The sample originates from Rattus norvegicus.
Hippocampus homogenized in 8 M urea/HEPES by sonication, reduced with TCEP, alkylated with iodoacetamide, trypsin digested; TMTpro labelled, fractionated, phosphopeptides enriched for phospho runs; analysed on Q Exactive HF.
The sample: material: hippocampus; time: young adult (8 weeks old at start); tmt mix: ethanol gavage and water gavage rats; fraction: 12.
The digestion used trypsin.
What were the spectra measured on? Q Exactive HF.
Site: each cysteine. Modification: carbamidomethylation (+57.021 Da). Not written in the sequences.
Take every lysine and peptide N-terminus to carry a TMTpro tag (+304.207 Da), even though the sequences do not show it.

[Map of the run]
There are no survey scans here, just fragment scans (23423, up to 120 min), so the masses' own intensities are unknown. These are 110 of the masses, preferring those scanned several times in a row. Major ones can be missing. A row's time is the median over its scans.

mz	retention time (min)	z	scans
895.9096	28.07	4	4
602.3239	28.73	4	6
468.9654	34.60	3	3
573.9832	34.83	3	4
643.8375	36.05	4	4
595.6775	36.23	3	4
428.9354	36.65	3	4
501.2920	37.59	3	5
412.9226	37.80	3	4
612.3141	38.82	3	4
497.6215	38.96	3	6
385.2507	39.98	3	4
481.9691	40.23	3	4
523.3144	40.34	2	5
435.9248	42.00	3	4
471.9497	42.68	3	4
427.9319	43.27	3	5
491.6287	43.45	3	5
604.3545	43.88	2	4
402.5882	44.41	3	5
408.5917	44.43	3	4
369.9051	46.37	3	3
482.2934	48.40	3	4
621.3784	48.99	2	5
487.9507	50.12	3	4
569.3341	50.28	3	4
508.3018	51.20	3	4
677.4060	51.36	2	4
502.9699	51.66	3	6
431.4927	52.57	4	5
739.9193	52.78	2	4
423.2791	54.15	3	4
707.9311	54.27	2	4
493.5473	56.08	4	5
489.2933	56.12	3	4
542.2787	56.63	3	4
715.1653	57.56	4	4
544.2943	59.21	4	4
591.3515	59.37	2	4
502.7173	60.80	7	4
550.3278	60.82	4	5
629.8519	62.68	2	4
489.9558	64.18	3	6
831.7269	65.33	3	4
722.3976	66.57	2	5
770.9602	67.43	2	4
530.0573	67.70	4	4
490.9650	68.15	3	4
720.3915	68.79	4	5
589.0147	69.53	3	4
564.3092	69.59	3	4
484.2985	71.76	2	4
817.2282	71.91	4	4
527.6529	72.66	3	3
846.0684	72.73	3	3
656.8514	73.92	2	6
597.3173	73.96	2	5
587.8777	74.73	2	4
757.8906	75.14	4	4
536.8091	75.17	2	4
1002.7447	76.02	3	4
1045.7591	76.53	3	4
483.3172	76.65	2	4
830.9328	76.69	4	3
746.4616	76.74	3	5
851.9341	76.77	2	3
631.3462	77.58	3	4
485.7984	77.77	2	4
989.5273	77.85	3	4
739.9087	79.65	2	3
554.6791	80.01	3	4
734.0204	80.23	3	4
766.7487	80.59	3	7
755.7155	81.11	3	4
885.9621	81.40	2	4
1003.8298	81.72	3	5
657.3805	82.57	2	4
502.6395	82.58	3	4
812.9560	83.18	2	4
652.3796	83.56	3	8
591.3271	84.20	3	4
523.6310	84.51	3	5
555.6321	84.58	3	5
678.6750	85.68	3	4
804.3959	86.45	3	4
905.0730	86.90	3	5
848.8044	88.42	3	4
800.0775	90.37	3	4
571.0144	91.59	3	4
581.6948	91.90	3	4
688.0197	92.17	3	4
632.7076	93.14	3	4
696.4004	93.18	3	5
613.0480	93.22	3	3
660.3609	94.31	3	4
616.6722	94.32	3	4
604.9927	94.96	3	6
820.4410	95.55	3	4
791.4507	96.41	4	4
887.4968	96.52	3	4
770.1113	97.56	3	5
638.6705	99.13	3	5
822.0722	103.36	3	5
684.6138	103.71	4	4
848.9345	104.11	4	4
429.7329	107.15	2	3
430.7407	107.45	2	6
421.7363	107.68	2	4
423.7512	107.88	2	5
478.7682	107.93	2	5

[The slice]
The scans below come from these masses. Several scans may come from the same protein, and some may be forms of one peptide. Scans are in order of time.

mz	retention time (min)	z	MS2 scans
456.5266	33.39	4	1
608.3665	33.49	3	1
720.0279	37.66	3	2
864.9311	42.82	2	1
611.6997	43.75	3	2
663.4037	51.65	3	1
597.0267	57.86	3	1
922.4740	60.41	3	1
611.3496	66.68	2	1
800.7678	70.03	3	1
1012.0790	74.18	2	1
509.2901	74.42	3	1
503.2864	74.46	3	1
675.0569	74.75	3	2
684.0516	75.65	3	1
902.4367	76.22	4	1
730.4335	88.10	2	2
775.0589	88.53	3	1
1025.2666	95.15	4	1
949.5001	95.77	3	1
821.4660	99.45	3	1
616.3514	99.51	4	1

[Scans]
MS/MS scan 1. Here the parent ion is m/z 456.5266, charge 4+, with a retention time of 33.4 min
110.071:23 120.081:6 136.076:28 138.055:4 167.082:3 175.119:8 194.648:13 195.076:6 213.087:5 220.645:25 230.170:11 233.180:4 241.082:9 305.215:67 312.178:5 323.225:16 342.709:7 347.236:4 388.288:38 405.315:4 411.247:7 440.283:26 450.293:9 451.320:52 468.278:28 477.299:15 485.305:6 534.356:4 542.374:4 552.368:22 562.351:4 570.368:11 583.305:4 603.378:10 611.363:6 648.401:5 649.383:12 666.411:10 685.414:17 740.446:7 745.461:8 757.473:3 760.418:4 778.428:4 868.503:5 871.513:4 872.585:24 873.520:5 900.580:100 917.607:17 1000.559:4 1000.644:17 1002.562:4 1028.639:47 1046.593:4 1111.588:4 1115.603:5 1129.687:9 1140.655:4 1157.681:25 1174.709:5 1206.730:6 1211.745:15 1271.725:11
Sequence: YKQENTK
Conf.: 0.99
Alternative assignments: nothing close
Identified fragments: [(136.076, "immonium Y"), (305.215, "whole tag"), (440.283, "a1"), (451.320, "y1"), (468.278, "b1"), (534.356, "y2-H2O"), (552.368, "y2"), (648.401, "y3-H2O"), (649.383, "y3-NH3"), (666.411, "y3"), (778.428, "y4-NH3"), (872.585, "a2"), (900.580, "b2"), (1000.644, "a3"), (1028.639, "b3"), (1129.687, "a4"), (1140.655, "b4-NH3"), (1157.681, "b4"), (1271.725, "b5")]

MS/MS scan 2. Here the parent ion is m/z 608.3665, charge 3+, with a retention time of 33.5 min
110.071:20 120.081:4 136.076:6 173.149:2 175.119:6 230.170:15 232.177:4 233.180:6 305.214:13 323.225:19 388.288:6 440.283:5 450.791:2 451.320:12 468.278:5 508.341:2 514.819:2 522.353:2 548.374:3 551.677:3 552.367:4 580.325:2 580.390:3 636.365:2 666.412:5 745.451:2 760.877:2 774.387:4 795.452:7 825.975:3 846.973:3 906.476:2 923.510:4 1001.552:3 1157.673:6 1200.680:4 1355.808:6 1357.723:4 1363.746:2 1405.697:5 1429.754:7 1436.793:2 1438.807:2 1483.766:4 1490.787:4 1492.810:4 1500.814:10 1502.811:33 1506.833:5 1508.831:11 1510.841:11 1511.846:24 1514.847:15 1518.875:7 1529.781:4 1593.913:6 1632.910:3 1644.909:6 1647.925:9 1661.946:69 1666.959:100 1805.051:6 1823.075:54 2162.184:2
Same neutral mass as scan 1, in a different charge state and at about the same time. Recurring here: scan 1's b1, b4, y1, y2 and y3.
Sequence: YKQENTK
Conf.: 0.90
Alternative assignments: nothing close
Identified fragments: [(136.076, "immonium Y"), (305.214, "whole tag"), (440.283, "a1"), (450.791, "b2²⁺"), (451.320, "y1"), (468.278, "b1"), (514.819, "b3²⁺"), (552.367, "y2"), (636.365, "b5²⁺"), (666.412, "y3"), (795.452, "y4"), (906.476, "y5-NH3"), (923.510, "y5"), (1157.673, "b4"), (1355.808, "y6"), (1823.075, "parent")]

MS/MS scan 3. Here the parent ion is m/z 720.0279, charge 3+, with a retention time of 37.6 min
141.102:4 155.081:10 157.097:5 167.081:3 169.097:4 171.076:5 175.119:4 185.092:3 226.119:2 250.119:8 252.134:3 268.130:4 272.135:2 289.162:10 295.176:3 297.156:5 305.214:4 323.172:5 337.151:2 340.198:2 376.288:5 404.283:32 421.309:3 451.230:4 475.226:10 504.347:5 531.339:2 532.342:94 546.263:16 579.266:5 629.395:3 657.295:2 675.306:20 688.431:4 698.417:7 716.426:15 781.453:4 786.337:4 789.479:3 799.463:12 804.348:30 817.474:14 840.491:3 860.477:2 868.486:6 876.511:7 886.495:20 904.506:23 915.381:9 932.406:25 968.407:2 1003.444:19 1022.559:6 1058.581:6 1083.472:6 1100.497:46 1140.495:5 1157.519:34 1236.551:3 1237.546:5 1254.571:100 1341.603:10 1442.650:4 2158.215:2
Sequence: VQPSTSPGPAQEEAGENR
Conf.: 0.99
Alternative assignments: nothing close
Identified fragments: [(141.102, "PA-CO internal"), (155.081, "PG internal"), (157.097, "PS-CO internal"), (167.081, "PS-H2O internal"), (169.097, "PA internal"), (175.119, "y1"), (185.092, "PS internal"), (226.119, "QP internal"), (252.134, "PGP internal"), (272.135, "y2-NH3"), (289.162, "y2"), (297.156, "PAQ internal"), (305.214, "whole tag"), (323.172, "PGPA internal"), (376.288, "a1"), (404.283, "b1"), (451.230, "PGPAQ internal"), (475.226, "y4"), (504.347, "a2"), (532.342, "b2"), (546.263, "y5"), (579.266, "y11²⁺"), (629.395, "b3"), (657.295, "y6-H2O"), (675.306, "y6"), (688.431, "a4"), (698.417, "b4-H2O"), (716.426, "b4"), (786.337, "y7-H2O"), (789.479, "a5"), (799.463, "b5-H2O"), (804.348, "y7"), (817.474, "b5"), (876.511, "a6"), (886.495, "b6-H2O"), (904.506, "b6"), (915.381, "y8-NH3"), (932.406, "y8"), (1003.444, "y9"), (1058.581, "b8"), (1083.472, "y10-NH3"), (1100.497, "y10"), (1140.495, "y11-NH3"), (1157.519, "y11"), (1236.551, "y12-H2O"), (1237.546, "y12-NH3"), (1254.571, "y12"), (1341.603, "y13"), (1442.650, "y14")]

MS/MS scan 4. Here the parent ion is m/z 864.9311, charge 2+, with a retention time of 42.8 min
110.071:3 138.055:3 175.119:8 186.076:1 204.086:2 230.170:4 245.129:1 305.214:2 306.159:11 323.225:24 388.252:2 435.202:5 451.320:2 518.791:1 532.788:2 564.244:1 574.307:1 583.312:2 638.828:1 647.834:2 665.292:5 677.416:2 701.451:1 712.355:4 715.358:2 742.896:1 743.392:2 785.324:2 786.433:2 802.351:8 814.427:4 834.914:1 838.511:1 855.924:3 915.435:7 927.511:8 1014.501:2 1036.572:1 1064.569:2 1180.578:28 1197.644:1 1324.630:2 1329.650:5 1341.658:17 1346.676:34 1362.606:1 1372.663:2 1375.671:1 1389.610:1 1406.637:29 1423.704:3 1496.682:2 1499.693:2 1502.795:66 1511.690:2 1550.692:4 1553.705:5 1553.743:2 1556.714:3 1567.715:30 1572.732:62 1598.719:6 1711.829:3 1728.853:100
Sequence: Q[Ammonia-loss]DPSVLHTEEMR
Conf.: 0.75
Alternative assignments: nothing close
Identified fragments: [(110.071, "immonium H"), (175.119, "y1"), (305.214, "whole tag"), (306.159, "y2"), (388.252, "a1"), (435.202, "y3"), (532.788, "b7²⁺"), (564.244, "y4"), (574.307, "b8-H2O²⁺"), (583.312, "b8²⁺"), (638.828, "b9-H2O²⁺"), (647.834, "b9²⁺"), (665.292, "y5"), (712.355, "b10²⁺"), (715.358, "b4"), (785.324, "y6-NH3"), (786.433, "a5"), (802.351, "y6"), (814.427, "b5"), (855.924, "parent-H2O²⁺"), (915.435, "y7"), (927.511, "b6"), (1014.501, "y8"), (1036.572, "a7"), (1064.569, "b7"), (1180.578, "y10-H2O"), (1423.704, "b10"), (1728.853, "parent")]

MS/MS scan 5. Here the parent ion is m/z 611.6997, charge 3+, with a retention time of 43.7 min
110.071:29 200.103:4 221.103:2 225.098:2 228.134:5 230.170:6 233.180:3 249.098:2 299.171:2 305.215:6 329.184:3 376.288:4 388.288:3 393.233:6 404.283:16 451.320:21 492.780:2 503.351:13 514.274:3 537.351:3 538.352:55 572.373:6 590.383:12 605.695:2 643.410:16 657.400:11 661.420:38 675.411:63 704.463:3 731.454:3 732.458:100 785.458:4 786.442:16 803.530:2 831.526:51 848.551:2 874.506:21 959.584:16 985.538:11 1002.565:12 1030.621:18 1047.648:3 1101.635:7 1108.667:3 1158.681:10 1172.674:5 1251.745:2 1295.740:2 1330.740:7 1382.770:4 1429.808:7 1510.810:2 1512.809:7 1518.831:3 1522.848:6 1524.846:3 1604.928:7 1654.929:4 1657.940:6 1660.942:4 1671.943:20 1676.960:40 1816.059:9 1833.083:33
Sequence: VVSAAVQAQHSK
Conf.: 0.99
Alternative assignments: nothing close
Identified fragments: [(110.071, "immonium H"), (200.103, "QA internal"), (225.098, "HS internal"), (228.134, "VQ internal"), (299.171, "AVQ internal"), (305.215, "whole tag"), (329.184, "VSAA internal"), (376.288, "a1"), (393.233, "y4-H2O²⁺"), (404.283, "b1"), (451.320, "y1"), (492.780, "y6-H2O²⁺"), (503.351, "b2"), (538.352, "y2"), (572.373, "b3-H2O"), (590.383, "b3"), (605.695, "parent-H2O³⁺"), (643.410, "b4-H2O"), (657.400, "y3-H2O"), (661.420, "b4"), (675.411, "y3"), (704.463, "a5"), (732.458, "b5"), (785.458, "y4-H2O"), (786.442, "y4-NH3"), (803.530, "a6"), (831.526, "b6"), (874.506, "y5"), (959.584, "b7"), (985.538, "y6-NH3"), (1002.565, "y6"), (1030.621, "b8"), (1101.635, "y7"), (1158.681, "b9"), (1172.674, "y8"), (1295.740, "b10"), (1330.740, "y10"), (1382.770, "b11"), (1429.808, "y11"), (1833.083, "parent")]

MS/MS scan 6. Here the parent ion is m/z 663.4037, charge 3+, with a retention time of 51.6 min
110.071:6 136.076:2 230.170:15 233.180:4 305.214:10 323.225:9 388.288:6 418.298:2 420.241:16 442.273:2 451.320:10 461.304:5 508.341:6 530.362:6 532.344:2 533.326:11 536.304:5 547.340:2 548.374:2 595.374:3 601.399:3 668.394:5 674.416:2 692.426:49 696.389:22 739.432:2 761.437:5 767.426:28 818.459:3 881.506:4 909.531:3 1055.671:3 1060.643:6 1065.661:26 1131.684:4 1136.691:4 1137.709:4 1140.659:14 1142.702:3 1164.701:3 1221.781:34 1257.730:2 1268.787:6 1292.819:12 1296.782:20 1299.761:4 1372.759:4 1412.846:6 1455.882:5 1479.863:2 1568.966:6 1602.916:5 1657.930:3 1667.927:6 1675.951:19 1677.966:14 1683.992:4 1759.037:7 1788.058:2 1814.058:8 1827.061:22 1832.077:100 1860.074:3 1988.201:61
Sequence: DLYAPKPSGK
Conf.: 0.99
Alternative assignments: nothing close
Identified fragments: [(136.076, "immonium Y"), (305.214, "whole tag"), (420.241, "b1"), (451.320, "y1"), (508.341, "y2"), (533.326, "b2"), (595.374, "y3"), (601.399, "APK internal"), (668.394, "a3"), (674.416, "y4-H2O"), (692.426, "y4"), (696.389, "b3"), (739.432, "a4"), (767.426, "b4"), (1221.781, "y6"), (1268.787, "a6"), (1292.819, "y7"), (1296.782, "b6"), (1455.882, "y8"), (1568.966, "y9"), (1988.201, "parent")]

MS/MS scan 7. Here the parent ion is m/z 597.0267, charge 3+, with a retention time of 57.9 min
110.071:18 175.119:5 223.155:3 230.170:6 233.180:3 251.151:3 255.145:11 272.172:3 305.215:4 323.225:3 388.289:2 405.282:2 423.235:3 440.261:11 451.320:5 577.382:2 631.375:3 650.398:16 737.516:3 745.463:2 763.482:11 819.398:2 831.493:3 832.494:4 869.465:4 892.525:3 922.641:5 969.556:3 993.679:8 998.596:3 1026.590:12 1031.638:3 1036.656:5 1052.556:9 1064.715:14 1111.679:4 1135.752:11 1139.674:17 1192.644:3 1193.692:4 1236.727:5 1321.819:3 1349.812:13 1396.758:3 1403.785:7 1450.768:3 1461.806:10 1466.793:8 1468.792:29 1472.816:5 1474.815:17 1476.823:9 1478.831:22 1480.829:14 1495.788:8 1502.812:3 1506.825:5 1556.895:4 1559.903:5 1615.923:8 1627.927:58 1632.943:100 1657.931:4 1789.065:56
Sequence: KCELPIPAPR
Conf.: 0.99
Alternative assignments: nothing close
Identified fragments: [(175.119, "y1"), (255.145, "y2-NH3"), (272.172, "y2"), (305.215, "whole tag"), (423.235, "y4-NH3"), (440.261, "y4"), (650.398, "y6"), (737.516, "b1"), (763.482, "y7"), (892.525, "y8"), (998.596, "a3"), (1026.590, "b3"), (1052.556, "y9"), (1111.679, "a4"), (1139.674, "b4"), (1236.727, "b5"), (1321.819, "a6"), (1349.812, "b6"), (1789.065, "parent")]

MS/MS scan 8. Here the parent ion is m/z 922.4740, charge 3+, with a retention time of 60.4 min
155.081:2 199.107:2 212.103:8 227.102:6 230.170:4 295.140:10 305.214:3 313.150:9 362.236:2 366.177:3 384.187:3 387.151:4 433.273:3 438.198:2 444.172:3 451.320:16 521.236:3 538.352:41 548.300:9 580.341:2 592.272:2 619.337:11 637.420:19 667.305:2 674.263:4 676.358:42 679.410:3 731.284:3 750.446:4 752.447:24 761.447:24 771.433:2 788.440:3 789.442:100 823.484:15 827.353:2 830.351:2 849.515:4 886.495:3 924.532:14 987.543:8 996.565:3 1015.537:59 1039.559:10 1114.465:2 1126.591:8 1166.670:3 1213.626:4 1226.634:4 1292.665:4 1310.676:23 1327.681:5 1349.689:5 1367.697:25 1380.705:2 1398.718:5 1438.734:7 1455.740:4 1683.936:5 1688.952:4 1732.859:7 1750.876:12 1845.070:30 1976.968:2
Sequence: GGEAGLPEPNTAGPSSDTADVSK
Conf.: 0.99
Alternative assignments: nothing close
Identified fragments: [(155.081, "GP internal"), (199.107, "PE-CO internal"), (212.103, "PN internal"), (227.102, "PE internal"), (295.140, "PNT-H2O internal"), (305.214, "whole tag"), (313.150, "PNT internal"), (362.236, "b1"), (384.187, "PNTA internal"), (387.151, "PSSD internal"), (438.198, "PEPN internal"), (451.320, "y1"), (538.352, "y2"), (548.300, "b3"), (619.337, "b4"), (637.420, "y3"), (676.358, "b5"), (752.447, "y4"), (761.447, "a6"), (771.433, "b6-H2O"), (789.442, "b6"), (823.484, "y5"), (886.495, "b7"), (924.532, "y6"), (987.543, "a8"), (1015.537, "b8"), (1039.559, "y7"), (1126.591, "y8"), (1213.626, "y9"), (1226.634, "b10"), (1292.665, "y10-H2O"), (1310.676, "y10"), (1327.681, "b11"), (1349.689, "y11-H2O"), (1367.697, "y11"), (1380.705, "b12-H2O"), (1398.718, "b12"), (1438.734, "y12"), (1455.740, "b13"), (1732.859, "y15-H2O"), (1750.876, "y15"), (1976.968, "y17")]

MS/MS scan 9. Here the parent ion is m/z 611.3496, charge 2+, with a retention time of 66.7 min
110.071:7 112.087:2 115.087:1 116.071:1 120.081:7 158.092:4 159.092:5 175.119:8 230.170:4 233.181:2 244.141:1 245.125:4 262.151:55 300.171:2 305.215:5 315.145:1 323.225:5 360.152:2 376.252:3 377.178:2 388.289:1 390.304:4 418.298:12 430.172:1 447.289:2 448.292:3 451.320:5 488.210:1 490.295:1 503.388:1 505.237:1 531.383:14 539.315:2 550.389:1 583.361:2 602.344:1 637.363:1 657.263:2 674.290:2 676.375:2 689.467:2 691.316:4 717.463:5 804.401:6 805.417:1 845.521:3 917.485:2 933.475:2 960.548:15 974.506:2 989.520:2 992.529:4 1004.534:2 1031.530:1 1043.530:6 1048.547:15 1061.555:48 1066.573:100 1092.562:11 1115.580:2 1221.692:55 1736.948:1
Sequence: LLWQDSR
Conf.: 0.99
Alternative assignments: nothing close
Identified fragments: [(112.087, "immonium R-NH3"), (158.092, "y1-NH3"), (159.092, "immonium W"), (175.119, "y1"), (244.141, "y2-H2O"), (245.125, "y2-NH3"), (262.151, "y2"), (305.215, "whole tag"), (360.152, "y3-NH3"), (377.178, "y3"), (390.304, "a1"), (418.298, "b1"), (430.172, "WQD internal"), (488.210, "y4-NH3"), (503.388, "a2"), (505.237, "y4"), (531.383, "b2"), (602.344, "parent-H2O²⁺"), (674.290, "y5-NH3"), (689.467, "a3"), (691.316, "y5"), (717.463, "b3"), (804.401, "y6"), (845.521, "b4"), (960.548, "b5"), (1221.692, "parent")]

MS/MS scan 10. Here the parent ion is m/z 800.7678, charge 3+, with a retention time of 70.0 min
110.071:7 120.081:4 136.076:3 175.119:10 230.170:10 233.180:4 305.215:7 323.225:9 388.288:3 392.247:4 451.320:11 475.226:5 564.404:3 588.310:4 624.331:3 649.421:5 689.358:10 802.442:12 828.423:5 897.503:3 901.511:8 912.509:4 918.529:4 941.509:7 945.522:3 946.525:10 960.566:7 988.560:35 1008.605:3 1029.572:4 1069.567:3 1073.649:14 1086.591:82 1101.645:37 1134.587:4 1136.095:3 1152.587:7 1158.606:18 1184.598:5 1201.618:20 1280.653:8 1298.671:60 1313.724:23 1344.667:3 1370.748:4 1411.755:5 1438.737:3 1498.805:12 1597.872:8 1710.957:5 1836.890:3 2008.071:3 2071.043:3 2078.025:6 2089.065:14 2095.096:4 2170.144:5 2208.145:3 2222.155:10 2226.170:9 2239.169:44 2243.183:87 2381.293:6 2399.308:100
Sequence: FGDKPCCFTDLK
Conf.: 0.90
Alternative assignments: nothing close
Identified fragments: [(120.081, "immonium F"), (305.215, "whole tag"), (451.320, "y1"), (564.404, "y2"), (624.331, "b3"), (1069.567, "y6-H2O"), (1313.724, "b6"), (1344.667, "y8"), (1836.890, "b10")]

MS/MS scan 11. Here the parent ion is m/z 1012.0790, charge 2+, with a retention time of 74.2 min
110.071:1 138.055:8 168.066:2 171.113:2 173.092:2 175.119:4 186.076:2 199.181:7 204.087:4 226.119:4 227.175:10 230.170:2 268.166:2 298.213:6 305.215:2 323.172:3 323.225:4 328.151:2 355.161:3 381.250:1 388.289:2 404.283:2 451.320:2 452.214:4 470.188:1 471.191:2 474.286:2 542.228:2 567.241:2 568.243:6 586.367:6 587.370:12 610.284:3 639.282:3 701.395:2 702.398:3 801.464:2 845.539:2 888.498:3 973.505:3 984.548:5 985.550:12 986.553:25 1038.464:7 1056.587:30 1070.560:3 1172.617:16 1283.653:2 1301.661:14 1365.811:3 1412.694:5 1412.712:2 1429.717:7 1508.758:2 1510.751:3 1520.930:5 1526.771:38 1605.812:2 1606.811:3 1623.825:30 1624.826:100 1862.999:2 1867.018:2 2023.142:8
Sequence: unknown

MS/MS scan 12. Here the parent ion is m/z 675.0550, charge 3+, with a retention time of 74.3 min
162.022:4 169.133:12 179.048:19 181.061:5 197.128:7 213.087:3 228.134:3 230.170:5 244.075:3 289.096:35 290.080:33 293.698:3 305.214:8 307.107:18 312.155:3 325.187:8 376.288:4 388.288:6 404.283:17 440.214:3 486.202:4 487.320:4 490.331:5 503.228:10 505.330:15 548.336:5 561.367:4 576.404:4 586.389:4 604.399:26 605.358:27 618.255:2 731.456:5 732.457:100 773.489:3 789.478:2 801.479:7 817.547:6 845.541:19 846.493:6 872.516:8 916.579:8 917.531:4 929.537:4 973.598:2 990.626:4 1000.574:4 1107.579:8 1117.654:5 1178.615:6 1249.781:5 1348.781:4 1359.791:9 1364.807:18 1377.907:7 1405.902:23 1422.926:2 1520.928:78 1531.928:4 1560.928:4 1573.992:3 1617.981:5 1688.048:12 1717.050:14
Sequence: VTVAGLAGKDPVQC
Conf.: 0.99
Alternative assignments: nothing close
Identified fragments: [(169.133, "PV-CO internal"), (179.048, "y1"), (197.128, "PV internal"), (213.087, "DP internal"), (228.134, "VQ internal"), (289.096, "y2-H2O"), (290.080, "y2-NH3"), (305.214, "whole tag"), (307.107, "y2"), (312.155, "DPV internal"), (325.187, "PVQ internal"), (376.288, "a1"), (404.283, "b1"), (440.214, "DPVQ internal"), (486.202, "y4-NH3"), (487.320, "b2-H2O"), (490.331, "GK internal"), (503.228, "y4"), (505.330, "b2"), (548.336, "KD internal"), (561.367, "AGK internal"), (576.404, "a3"), (586.389, "b3-H2O"), (604.399, "b3"), (605.358, "GKD internal"), (618.255, "y5"), (732.457, "b5"), (817.547, "a6"), (845.541, "b6"), (916.579, "b7"), (973.598, "b8"), (1107.579, "y7"), (1178.615, "y8"), (1377.907, "a9"), (1405.902, "b9"), (1520.928, "b10"), (1617.981, "b11"), (1717.050, "b12")]

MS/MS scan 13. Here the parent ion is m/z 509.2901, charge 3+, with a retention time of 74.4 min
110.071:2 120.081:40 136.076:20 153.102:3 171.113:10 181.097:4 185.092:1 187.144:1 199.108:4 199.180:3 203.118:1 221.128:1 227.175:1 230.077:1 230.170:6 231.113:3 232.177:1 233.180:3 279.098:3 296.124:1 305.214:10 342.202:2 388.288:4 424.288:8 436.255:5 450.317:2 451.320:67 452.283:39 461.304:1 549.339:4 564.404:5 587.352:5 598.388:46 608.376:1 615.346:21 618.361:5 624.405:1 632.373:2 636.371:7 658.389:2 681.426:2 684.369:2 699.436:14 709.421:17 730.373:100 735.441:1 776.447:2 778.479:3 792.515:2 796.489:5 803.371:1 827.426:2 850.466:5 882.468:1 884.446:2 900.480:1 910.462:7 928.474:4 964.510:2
Sequence: FYDPTFK
Conf.: 0.99
Alternative assignments: nothing close
Identified fragments: [(120.081, "immonium F"), (136.076, "immonium Y"), (171.113, "PT-CO internal"), (181.097, "PT-H2O internal"), (199.108, "PT internal"), (279.098, "YD internal"), (305.214, "whole tag"), (424.288, "a1"), (451.320, "y1"), (452.283, "b1"), (587.352, "a2"), (598.388, "y2"), (615.346, "b2"), (681.426, "y3-H2O"), (699.436, "y3"), (730.373, "b3"), (778.479, "y4-H2O"), (796.489, "y4"), (827.426, "b4"), (900.480, "a5"), (910.462, "b5-H2O"), (928.474, "b5")]

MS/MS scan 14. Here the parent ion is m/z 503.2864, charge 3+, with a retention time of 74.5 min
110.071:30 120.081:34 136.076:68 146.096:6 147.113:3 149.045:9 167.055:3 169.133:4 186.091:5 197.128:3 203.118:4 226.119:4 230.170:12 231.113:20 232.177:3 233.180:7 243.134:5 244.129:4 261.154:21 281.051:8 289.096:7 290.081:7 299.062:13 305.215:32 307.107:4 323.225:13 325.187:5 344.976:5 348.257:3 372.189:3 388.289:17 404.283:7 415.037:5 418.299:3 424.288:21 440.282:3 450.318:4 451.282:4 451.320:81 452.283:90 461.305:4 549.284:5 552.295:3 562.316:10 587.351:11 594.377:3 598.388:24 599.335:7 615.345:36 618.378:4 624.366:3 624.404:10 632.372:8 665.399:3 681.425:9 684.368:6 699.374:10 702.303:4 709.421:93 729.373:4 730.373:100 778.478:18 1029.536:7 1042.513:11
Against scan 13, the neutral mass is about 18.01 Da lighter. Shared peaks include scan 13's b1, b2, b3, y1 and y2. Moved by the same mass: that scan's y3 to 681.425, y4 to 778.478.
Sequence: FYDPT[Dehydrated]FK
Conf.: 0.90
Alternative assignments: nothing close
Identified fragments: [(120.081, "immonium F"), (136.076, "immonium Y"), (203.118, "T[Dehydrated]F-CO internal"), (231.113, "T[Dehydrated]F internal"), (305.215, "whole tag"), (424.288, "a1"), (451.320, "y1"), (452.283, "b1"), (587.351, "a2"), (598.388, "y2"), (615.345, "b2"), (681.425, "y3"), (730.373, "b3"), (778.478, "y4")]

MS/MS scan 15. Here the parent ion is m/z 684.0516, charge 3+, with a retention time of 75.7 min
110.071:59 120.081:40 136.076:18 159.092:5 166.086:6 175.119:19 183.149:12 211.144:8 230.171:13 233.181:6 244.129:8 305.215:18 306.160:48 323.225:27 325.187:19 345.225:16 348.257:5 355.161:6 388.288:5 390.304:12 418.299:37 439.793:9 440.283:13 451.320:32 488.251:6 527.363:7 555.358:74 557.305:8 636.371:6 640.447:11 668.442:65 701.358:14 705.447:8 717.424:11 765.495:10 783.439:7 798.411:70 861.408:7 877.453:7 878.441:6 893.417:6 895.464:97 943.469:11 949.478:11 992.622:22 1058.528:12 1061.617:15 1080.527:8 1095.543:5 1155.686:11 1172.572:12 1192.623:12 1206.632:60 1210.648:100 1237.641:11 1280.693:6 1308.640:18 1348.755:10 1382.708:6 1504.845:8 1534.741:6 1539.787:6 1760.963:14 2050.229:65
Sequence: IHLPLNYPPGSPDLGR
Conf.: 0.99
Alternative assignments: nothing close
Identified fragments: [(110.071, "immonium H"), (136.076, "immonium Y"), (175.119, "y1"), (183.149, "LP-CO internal"), (211.144, "LP internal"), (305.215, "whole tag"), (325.187, "PLN internal"), (345.225, "y3"), (390.304, "a1"), (418.299, "b1"), (439.793, "b5²⁺"), (488.251, "PLNY internal"), (527.363, "a2"), (555.358, "b2"), (557.305, "y5"), (640.447, "a3"), (668.442, "b3"), (701.358, "y7"), (765.495, "b4"), (798.411, "y8"), (877.453, "y9-H2O"), (878.441, "y9-NH3"), (895.464, "y9"), (992.622, "b6"), (1058.528, "y10"), (1155.686, "b7"), (1172.572, "y11"), (1382.708, "y13")]

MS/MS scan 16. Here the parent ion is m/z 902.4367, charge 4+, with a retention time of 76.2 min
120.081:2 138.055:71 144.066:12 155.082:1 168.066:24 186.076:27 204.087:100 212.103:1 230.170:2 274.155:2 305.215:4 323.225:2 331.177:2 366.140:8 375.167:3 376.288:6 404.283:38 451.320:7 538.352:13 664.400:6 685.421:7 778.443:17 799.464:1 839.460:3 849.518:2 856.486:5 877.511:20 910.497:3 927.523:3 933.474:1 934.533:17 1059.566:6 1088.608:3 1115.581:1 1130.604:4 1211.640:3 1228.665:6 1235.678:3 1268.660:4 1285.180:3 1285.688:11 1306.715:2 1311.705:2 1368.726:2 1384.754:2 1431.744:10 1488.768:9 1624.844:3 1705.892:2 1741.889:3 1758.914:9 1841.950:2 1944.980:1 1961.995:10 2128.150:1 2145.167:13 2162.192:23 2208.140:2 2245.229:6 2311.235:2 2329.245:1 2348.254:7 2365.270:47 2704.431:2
Sequence: VPYNVGPGFAGNFSK with an N-glycan of about 1445 Da, composition not settled
Conf.: 0.90
Alternative assignments: nothing close
Identified fragments: [(120.081, "immonium F"), (138.055, "ox HexNAc fragment"), (144.066, "ox HexNAc fragment"), (155.082, "GP internal"), (168.066, "ox HexNAc-2H2O"), (186.076, "ox HexNAc-H2O"), (204.087, "ox HexNAc"), (212.103, "GPG internal"), (305.215, "whole tag"), (366.140, "ox HexHexNAc"), (375.167, "PYN internal"), (376.288, "a1"), (404.283, "b1"), (451.320, "y1"), (538.352, "y2"), (664.400, "b3"), (685.421, "y3"), (778.443, "b4"), (799.464, "y4"), (839.460, "y5-NH3"), (849.518, "a5"), (856.486, "y5"), (877.511, "b5"), (910.497, "y6-NH3"), (927.523, "y6"), (934.533, "b6"), (1088.608, "b8"), (1211.640, "y9-NH3"), (1228.665, "y9"), (1235.678, "b9"), (1268.660, "y10-NH3"), (1285.688, "y10"), (1306.715, "b10"), (1384.754, "y11"), (1624.844, "b13"), (1741.889, "y14-NH3"), (1758.914, "y14"), (2162.192, "Y0"), (2365.270, "Y1")]

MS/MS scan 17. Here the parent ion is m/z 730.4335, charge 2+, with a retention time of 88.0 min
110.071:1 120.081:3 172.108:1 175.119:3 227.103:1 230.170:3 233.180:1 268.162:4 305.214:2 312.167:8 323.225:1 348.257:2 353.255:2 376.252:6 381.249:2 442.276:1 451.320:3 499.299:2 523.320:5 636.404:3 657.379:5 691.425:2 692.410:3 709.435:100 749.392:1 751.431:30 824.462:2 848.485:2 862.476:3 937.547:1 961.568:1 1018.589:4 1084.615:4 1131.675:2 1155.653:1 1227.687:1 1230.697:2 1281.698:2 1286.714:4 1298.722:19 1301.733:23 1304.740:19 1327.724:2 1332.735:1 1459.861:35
Sequence: AFIDPLGLPGR
Conf.: 0.99
Alternative assignments: nothing close
Identified fragments: [(120.081, "immonium F"), (175.119, "y1"), (305.214, "whole tag"), (312.167, "y3-NH3"), (348.257, "a1"), (376.252, "b1"), (381.249, "PLGL internal"), (442.276, "y4"), (499.299, "y5"), (523.320, "b2"), (636.404, "b3"), (692.410, "y7-NH3"), (709.435, "y7"), (751.431, "b4"), (824.462, "y8"), (848.485, "b5"), (937.547, "y9"), (961.568, "b6"), (1018.589, "b7"), (1084.615, "y10"), (1131.675, "b8"), (1459.861, "parent")]

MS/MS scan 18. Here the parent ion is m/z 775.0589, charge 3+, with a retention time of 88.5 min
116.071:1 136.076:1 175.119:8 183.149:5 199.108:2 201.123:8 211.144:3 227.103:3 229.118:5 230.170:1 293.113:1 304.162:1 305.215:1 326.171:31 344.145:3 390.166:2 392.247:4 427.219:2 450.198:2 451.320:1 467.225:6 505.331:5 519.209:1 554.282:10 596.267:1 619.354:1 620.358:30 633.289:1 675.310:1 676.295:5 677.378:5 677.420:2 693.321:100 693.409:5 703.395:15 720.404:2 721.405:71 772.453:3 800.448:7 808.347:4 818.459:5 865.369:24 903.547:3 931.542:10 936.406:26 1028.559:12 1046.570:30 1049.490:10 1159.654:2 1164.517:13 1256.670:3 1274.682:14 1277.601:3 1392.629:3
Sequence: SLDTPLDIDIAGDPEYER
Conf.: 0.99
Alternative assignments: nothing close
Identified fragments: [(136.076, "immonium Y"), (175.119, "y1"), (183.149, "PL-CO internal"), (199.108, "TP internal"), (201.123, "LD-CO internal"), (211.144, "PL internal"), (227.103, "PE internal"), (229.118, "LD internal"), (293.113, "EY internal"), (304.162, "y2"), (305.215, "whole tag"), (326.171, "PLD internal"), (344.145, "DID internal"), (390.166, "PEY internal"), (392.247, "b1"), (427.219, "LDTP internal"), (450.198, "y3-NH3"), (467.225, "y3"), (505.331, "b2"), (519.209, "PEYE internal"), (554.282, "PLDID internal"), (596.267, "y4"), (620.358, "b3"), (675.310, "y5-H2O"), (676.295, "y5-NH3"), (693.321, "y5"), (693.409, "a4"), (703.395, "b4-H2O"), (721.405, "b4"), (800.448, "b5-H2O"), (808.347, "y6"), (818.459, "b5"), (865.369, "y7"), (903.547, "a6"), (931.542, "b6"), (936.406, "y8"), (1028.559, "b7-H2O"), (1046.570, "b7"), (1049.490, "y9"), (1159.654, "b8"), (1164.517, "y10"), (1256.670, "b9-H2O"), (1274.682, "b9"), (1277.601, "y11"), (1392.629, "y12")]

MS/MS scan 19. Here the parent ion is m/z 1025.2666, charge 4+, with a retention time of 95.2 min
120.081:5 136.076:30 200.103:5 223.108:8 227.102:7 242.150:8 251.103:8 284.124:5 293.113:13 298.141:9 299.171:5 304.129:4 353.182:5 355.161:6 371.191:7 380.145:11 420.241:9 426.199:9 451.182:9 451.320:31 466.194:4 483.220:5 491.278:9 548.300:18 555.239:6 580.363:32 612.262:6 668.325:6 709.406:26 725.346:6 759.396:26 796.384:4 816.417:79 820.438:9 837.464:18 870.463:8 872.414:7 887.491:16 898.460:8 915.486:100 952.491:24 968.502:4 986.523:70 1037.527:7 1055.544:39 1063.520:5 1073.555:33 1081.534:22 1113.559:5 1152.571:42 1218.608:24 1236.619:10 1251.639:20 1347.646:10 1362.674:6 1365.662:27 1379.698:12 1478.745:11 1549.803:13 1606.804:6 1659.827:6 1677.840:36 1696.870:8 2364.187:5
Sequence: DAGPNGVASYELQAGPEAQELFGLQVAEDQEEK
Conf.: 0.99
Alternative assignments: nothing close
Identified fragments: [(120.081, "immonium F"), (136.076, "immonium Y"), (200.103, "QA internal"), (223.108, "SY-CO internal"), (227.102, "PE internal"), (242.150, "LQ internal"), (251.103, "SY internal"), (284.124, "GPE internal"), (293.113, "YE internal"), (298.141, "PEA internal"), (299.171, "GLQ internal"), (353.182, "ELQ-H2O internal"), (355.161, "AGPE internal"), (371.191, "ELQ internal"), (380.145, "SYE internal"), (420.241, "b1"), (426.199, "PEAQ internal"), (451.182, "ASYE internal"), (451.320, "y1"), (491.278, "b2"), (548.300, "b3"), (555.239, "PEAQE internal"), (580.363, "y2"), (668.325, "PEAQEL internal"), (709.406, "y3"), (759.396, "b5"), (816.417, "b6"), (820.438, "y4-NH3"), (837.464, "y4"), (887.491, "a7"), (898.460, "b7-NH3"), (915.486, "b7"), (952.491, "y5"), (986.523, "b8"), (1055.544, "b9-H2O"), (1063.520, "y6-H2O"), (1073.555, "b9"), (1081.534, "y6"), (1152.571, "y7"), (1218.608, "b10-H2O"), (1236.619, "b10"), (1251.639, "y8"), (1347.646, "b11-H2O"), (1362.674, "y9-NH3"), (1365.662, "b11"), (1379.698, "y9"), (1478.745, "b12"), (1549.803, "y11"), (1606.804, "b13"), (1659.827, "b14-H2O"), (1677.840, "b14"), (1696.870, "y12"), (2364.187, "y18")]

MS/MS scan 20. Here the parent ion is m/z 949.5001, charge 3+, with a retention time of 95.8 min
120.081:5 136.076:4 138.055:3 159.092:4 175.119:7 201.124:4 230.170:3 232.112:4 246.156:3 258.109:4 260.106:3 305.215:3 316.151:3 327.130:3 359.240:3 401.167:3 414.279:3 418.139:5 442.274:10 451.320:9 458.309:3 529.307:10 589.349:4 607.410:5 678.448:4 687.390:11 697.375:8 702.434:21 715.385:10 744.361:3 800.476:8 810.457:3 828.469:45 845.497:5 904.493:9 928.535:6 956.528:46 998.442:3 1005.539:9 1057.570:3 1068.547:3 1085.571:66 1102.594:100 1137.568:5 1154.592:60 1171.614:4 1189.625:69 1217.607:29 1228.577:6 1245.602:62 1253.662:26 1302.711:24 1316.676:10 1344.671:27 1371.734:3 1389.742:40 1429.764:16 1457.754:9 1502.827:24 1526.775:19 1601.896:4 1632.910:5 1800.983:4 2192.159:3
Sequence: HSWLQECVLSLSPTSDLMVIAR
Conf.: 0.99
Alternative assignments: nothing close
Identified fragments: [(159.092, "immonium W"), (175.119, "y1"), (201.124, "LS internal"), (232.112, "CV-CO internal"), (246.156, "y2"), (258.109, "QE internal"), (260.106, "CV internal"), (305.215, "whole tag"), (316.151, "SDL internal"), (359.240, "y3"), (401.167, "PTSD internal"), (414.279, "a1"), (418.139, "QEC internal"), (442.274, "b1"), (458.309, "y4"), (529.307, "b2"), (589.349, "y5"), (687.390, "a3"), (697.375, "b3-H2O"), (702.434, "y6"), (715.385, "b3"), (800.476, "a4"), (810.457, "b4-H2O"), (828.469, "b4"), (904.493, "y8"), (928.535, "a5"), (956.528, "b5"), (1005.539, "y9"), (1057.570, "a6"), (1068.547, "b6-NH3"), (1085.571, "b6"), (1102.594, "y10"), (1171.614, "y11-H2O"), (1189.625, "y11"), (1217.607, "a7"), (1228.577, "b7-NH3"), (1245.602, "b7"), (1302.711, "y12"), (1316.676, "a8"), (1344.671, "b8"), (1371.734, "y13-H2O"), (1389.742, "y13"), (1429.764, "a9"), (1457.754, "b9"), (1502.827, "y14"), (1526.775, "b10-H2O"), (1601.896, "y15")]

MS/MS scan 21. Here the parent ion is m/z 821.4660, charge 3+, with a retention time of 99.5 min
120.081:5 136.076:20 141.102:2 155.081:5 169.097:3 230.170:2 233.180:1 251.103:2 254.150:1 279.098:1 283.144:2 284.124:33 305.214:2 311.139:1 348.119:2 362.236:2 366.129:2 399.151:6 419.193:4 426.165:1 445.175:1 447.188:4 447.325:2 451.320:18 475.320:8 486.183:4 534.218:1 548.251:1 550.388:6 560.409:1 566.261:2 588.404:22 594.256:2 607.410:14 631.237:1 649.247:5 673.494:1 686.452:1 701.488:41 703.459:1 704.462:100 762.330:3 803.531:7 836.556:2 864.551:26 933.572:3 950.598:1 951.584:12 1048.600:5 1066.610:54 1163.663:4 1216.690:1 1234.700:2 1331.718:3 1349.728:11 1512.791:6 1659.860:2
Sequence: GIILYSDPADYFVPGVK
Conf.: 0.99
Alternative assignments: nothing close
Identified fragments: [(120.081, "immonium F"), (136.076, "immonium Y"), (141.102, "PA-CO internal"), (155.081, "PG internal"), (169.097, "PA internal"), (251.103, "YS internal"), (254.150, "VPG internal"), (279.098, "DY internal"), (283.144, "YF-CO internal"), (284.124, "DPA internal"), (305.214, "whole tag"), (311.139, "YF internal"), (348.119, "YSD-H2O internal"), (362.236, "b1"), (366.129, "YSD internal"), (399.151, "DPAD internal"), (426.165, "DYF internal"), (447.188, "PADY internal"), (447.325, "a2"), (451.320, "y1"), (475.320, "b2"), (550.388, "y2"), (560.409, "a3"), (588.404, "b3"), (594.256, "PADYF internal"), (607.410, "y3"), (673.494, "a4"), (686.452, "y4-H2O"), (701.488, "b4"), (704.462, "y4"), (803.531, "y5"), (836.556, "a5"), (864.551, "b5"), (933.572, "b6-H2O"), (950.598, "y6"), (951.584, "b6"), (1048.600, "b7-H2O"), (1066.610, "b7"), (1163.663, "b8"), (1216.690, "b9-H2O"), (1234.700, "b9"), (1331.718, "b10-H2O"), (1349.728, "b10"), (1512.791, "b11"), (1659.860, "b12")]

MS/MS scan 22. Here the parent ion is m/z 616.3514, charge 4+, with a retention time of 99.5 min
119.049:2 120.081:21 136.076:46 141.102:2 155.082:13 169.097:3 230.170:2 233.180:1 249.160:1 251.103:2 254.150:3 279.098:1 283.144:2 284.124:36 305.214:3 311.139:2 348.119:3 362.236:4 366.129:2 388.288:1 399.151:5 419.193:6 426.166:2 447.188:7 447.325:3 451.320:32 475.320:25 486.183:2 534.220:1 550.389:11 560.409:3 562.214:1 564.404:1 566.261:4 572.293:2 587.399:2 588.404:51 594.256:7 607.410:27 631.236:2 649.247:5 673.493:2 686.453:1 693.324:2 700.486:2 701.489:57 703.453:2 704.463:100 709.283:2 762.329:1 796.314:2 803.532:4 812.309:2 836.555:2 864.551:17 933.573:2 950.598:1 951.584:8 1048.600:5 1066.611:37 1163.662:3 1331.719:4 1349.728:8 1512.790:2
Same neutral mass as scan 21, at another charge and at about the same time. Recurring here: scan 21's b10, b11, y1, y2, y3, y4, y5 and y6.
Sequence: GIILYSDPADYFVPGVK
Conf.: 0.99
Alternative assignments: nothing close
Identified fragments: [(120.081, "immonium F"), (136.076, "immonium Y"), (141.102, "PA-CO internal"), (155.082, "PG internal"), (169.097, "PA internal"), (251.103, "YS internal"), (254.150, "VPG internal"), (279.098, "DY internal"), (283.144, "YF-CO internal"), (284.124, "DPA internal"), (305.214, "whole tag"), (311.139, "YF internal"), (348.119, "YSD-H2O internal"), (362.236, "b1"), (366.129, "YSD internal"), (399.151, "DPAD internal"), (426.166, "DYF internal"), (447.188, "PADY internal"), (447.325, "a2"), (451.320, "y1"), (475.320, "b2"), (550.389, "y2"), (560.409, "a3"), (588.404, "b3"), (594.256, "PADYF internal"), (607.410, "y3"), (673.493, "a4"), (686.453, "y4-H2O"), (693.324, "PADYFV internal"), (701.489, "b4"), (704.463, "y4"), (803.532, "y5"), (836.555, "a5"), (864.551, "b5"), (933.573, "b6-H2O"), (950.598, "y6"), (951.584, "b6"), (1048.600, "b7-H2O"), (1066.611, "b7"), (1163.662, "b8"), (1331.719, "b10-H2O"), (1349.728, "b10"), (1512.790, "b11")]

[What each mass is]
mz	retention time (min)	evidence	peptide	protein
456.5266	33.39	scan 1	YKQENTK	Rab3gap2
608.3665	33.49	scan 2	YKQENTK	Rab3gap2
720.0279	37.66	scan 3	VQPSTSPGPAQEEAGENR	Nhsl1
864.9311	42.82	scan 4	Q[Ammonia-loss]DPSVLHTEEMR (uncertain)	St13, if the peptide is right
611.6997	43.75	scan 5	VVSAAVQAQHSK	Rab3gap2
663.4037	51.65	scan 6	DLYAPKPSGK	Pcdh1
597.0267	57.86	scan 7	KCELPIPAPR	Mrpl4
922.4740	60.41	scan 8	GGEAGLPEPNTAGPSSDTADVSK	Nhsl1
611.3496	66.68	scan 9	LLWQDSR	Mrpl4
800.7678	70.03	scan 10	FGDKPCCFTDLK	Naa25
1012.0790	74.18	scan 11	unlabelled	-
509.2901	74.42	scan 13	FYDPTFK	Folh1
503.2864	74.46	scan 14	FYDPT[Dehydrated]FK	Folh1
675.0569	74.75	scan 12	VTVAGLAGKDPVQC	Park7
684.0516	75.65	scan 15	IHLPLNYPPGSPDLGR	Pcdh1
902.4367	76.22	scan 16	VPYNVGPGFAGNFSK, glycosylated (about 1445 Da of glycan, composition uncertain)	Folh1
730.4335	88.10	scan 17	AFIDPLGLPGR	Folh1
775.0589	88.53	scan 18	SLDTPLDIDIAGDPEYER	Pcdh1
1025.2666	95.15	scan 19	DAGPNGVASYELQAGPEAQELFGLQVAEDQEEK	Pcdh1
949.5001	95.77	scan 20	HSWLQECVLSLSPTSDLMVIAR	Rab3gap2
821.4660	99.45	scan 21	GIILYSDPADYFVPGVK	Folh1
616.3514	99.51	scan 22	GIILYSDPADYFVPGVK	Folh1

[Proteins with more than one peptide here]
- Scans 1, 2, 5 and 20: 3 peptides of Rab3 GTPase-activating protein non-catalytic subunit (Rab3gap2, Q5U1Z0). These scans cover residues 71-92, 687-693 and 1218-1229 of its 1386 residues.
- Scans 3 and 8: 2 peptides of NHS-like 1 (Nhsl1, A0A8I6ASC1). These scans cover residues 1354-1371 and 1386-1408 of its 1667 residues.
- Scans 6, 15, 18 and 19: 4 peptides of Protocadherin 1 (Pcdh1, A0A8I5XVV3). These scans cover residues 189-221, 822-839, 888-897 and 945-960 of its 1231 residues.
- Scans 7 and 9: 2 peptides of Large ribosomal subunit protein uL4m (Mrpl4, A6JNM9). These scans cover residues 50-59 and 281-287 of its 302 residues.
- Scans 13, 14, 16, 17, 21 and 22: 4 peptides of Glutamate carboxypeptidase 2 (Folh1, P70627). These scans cover residues 226-242, 327-341, 567-573 and 676-686 of its 752 residues.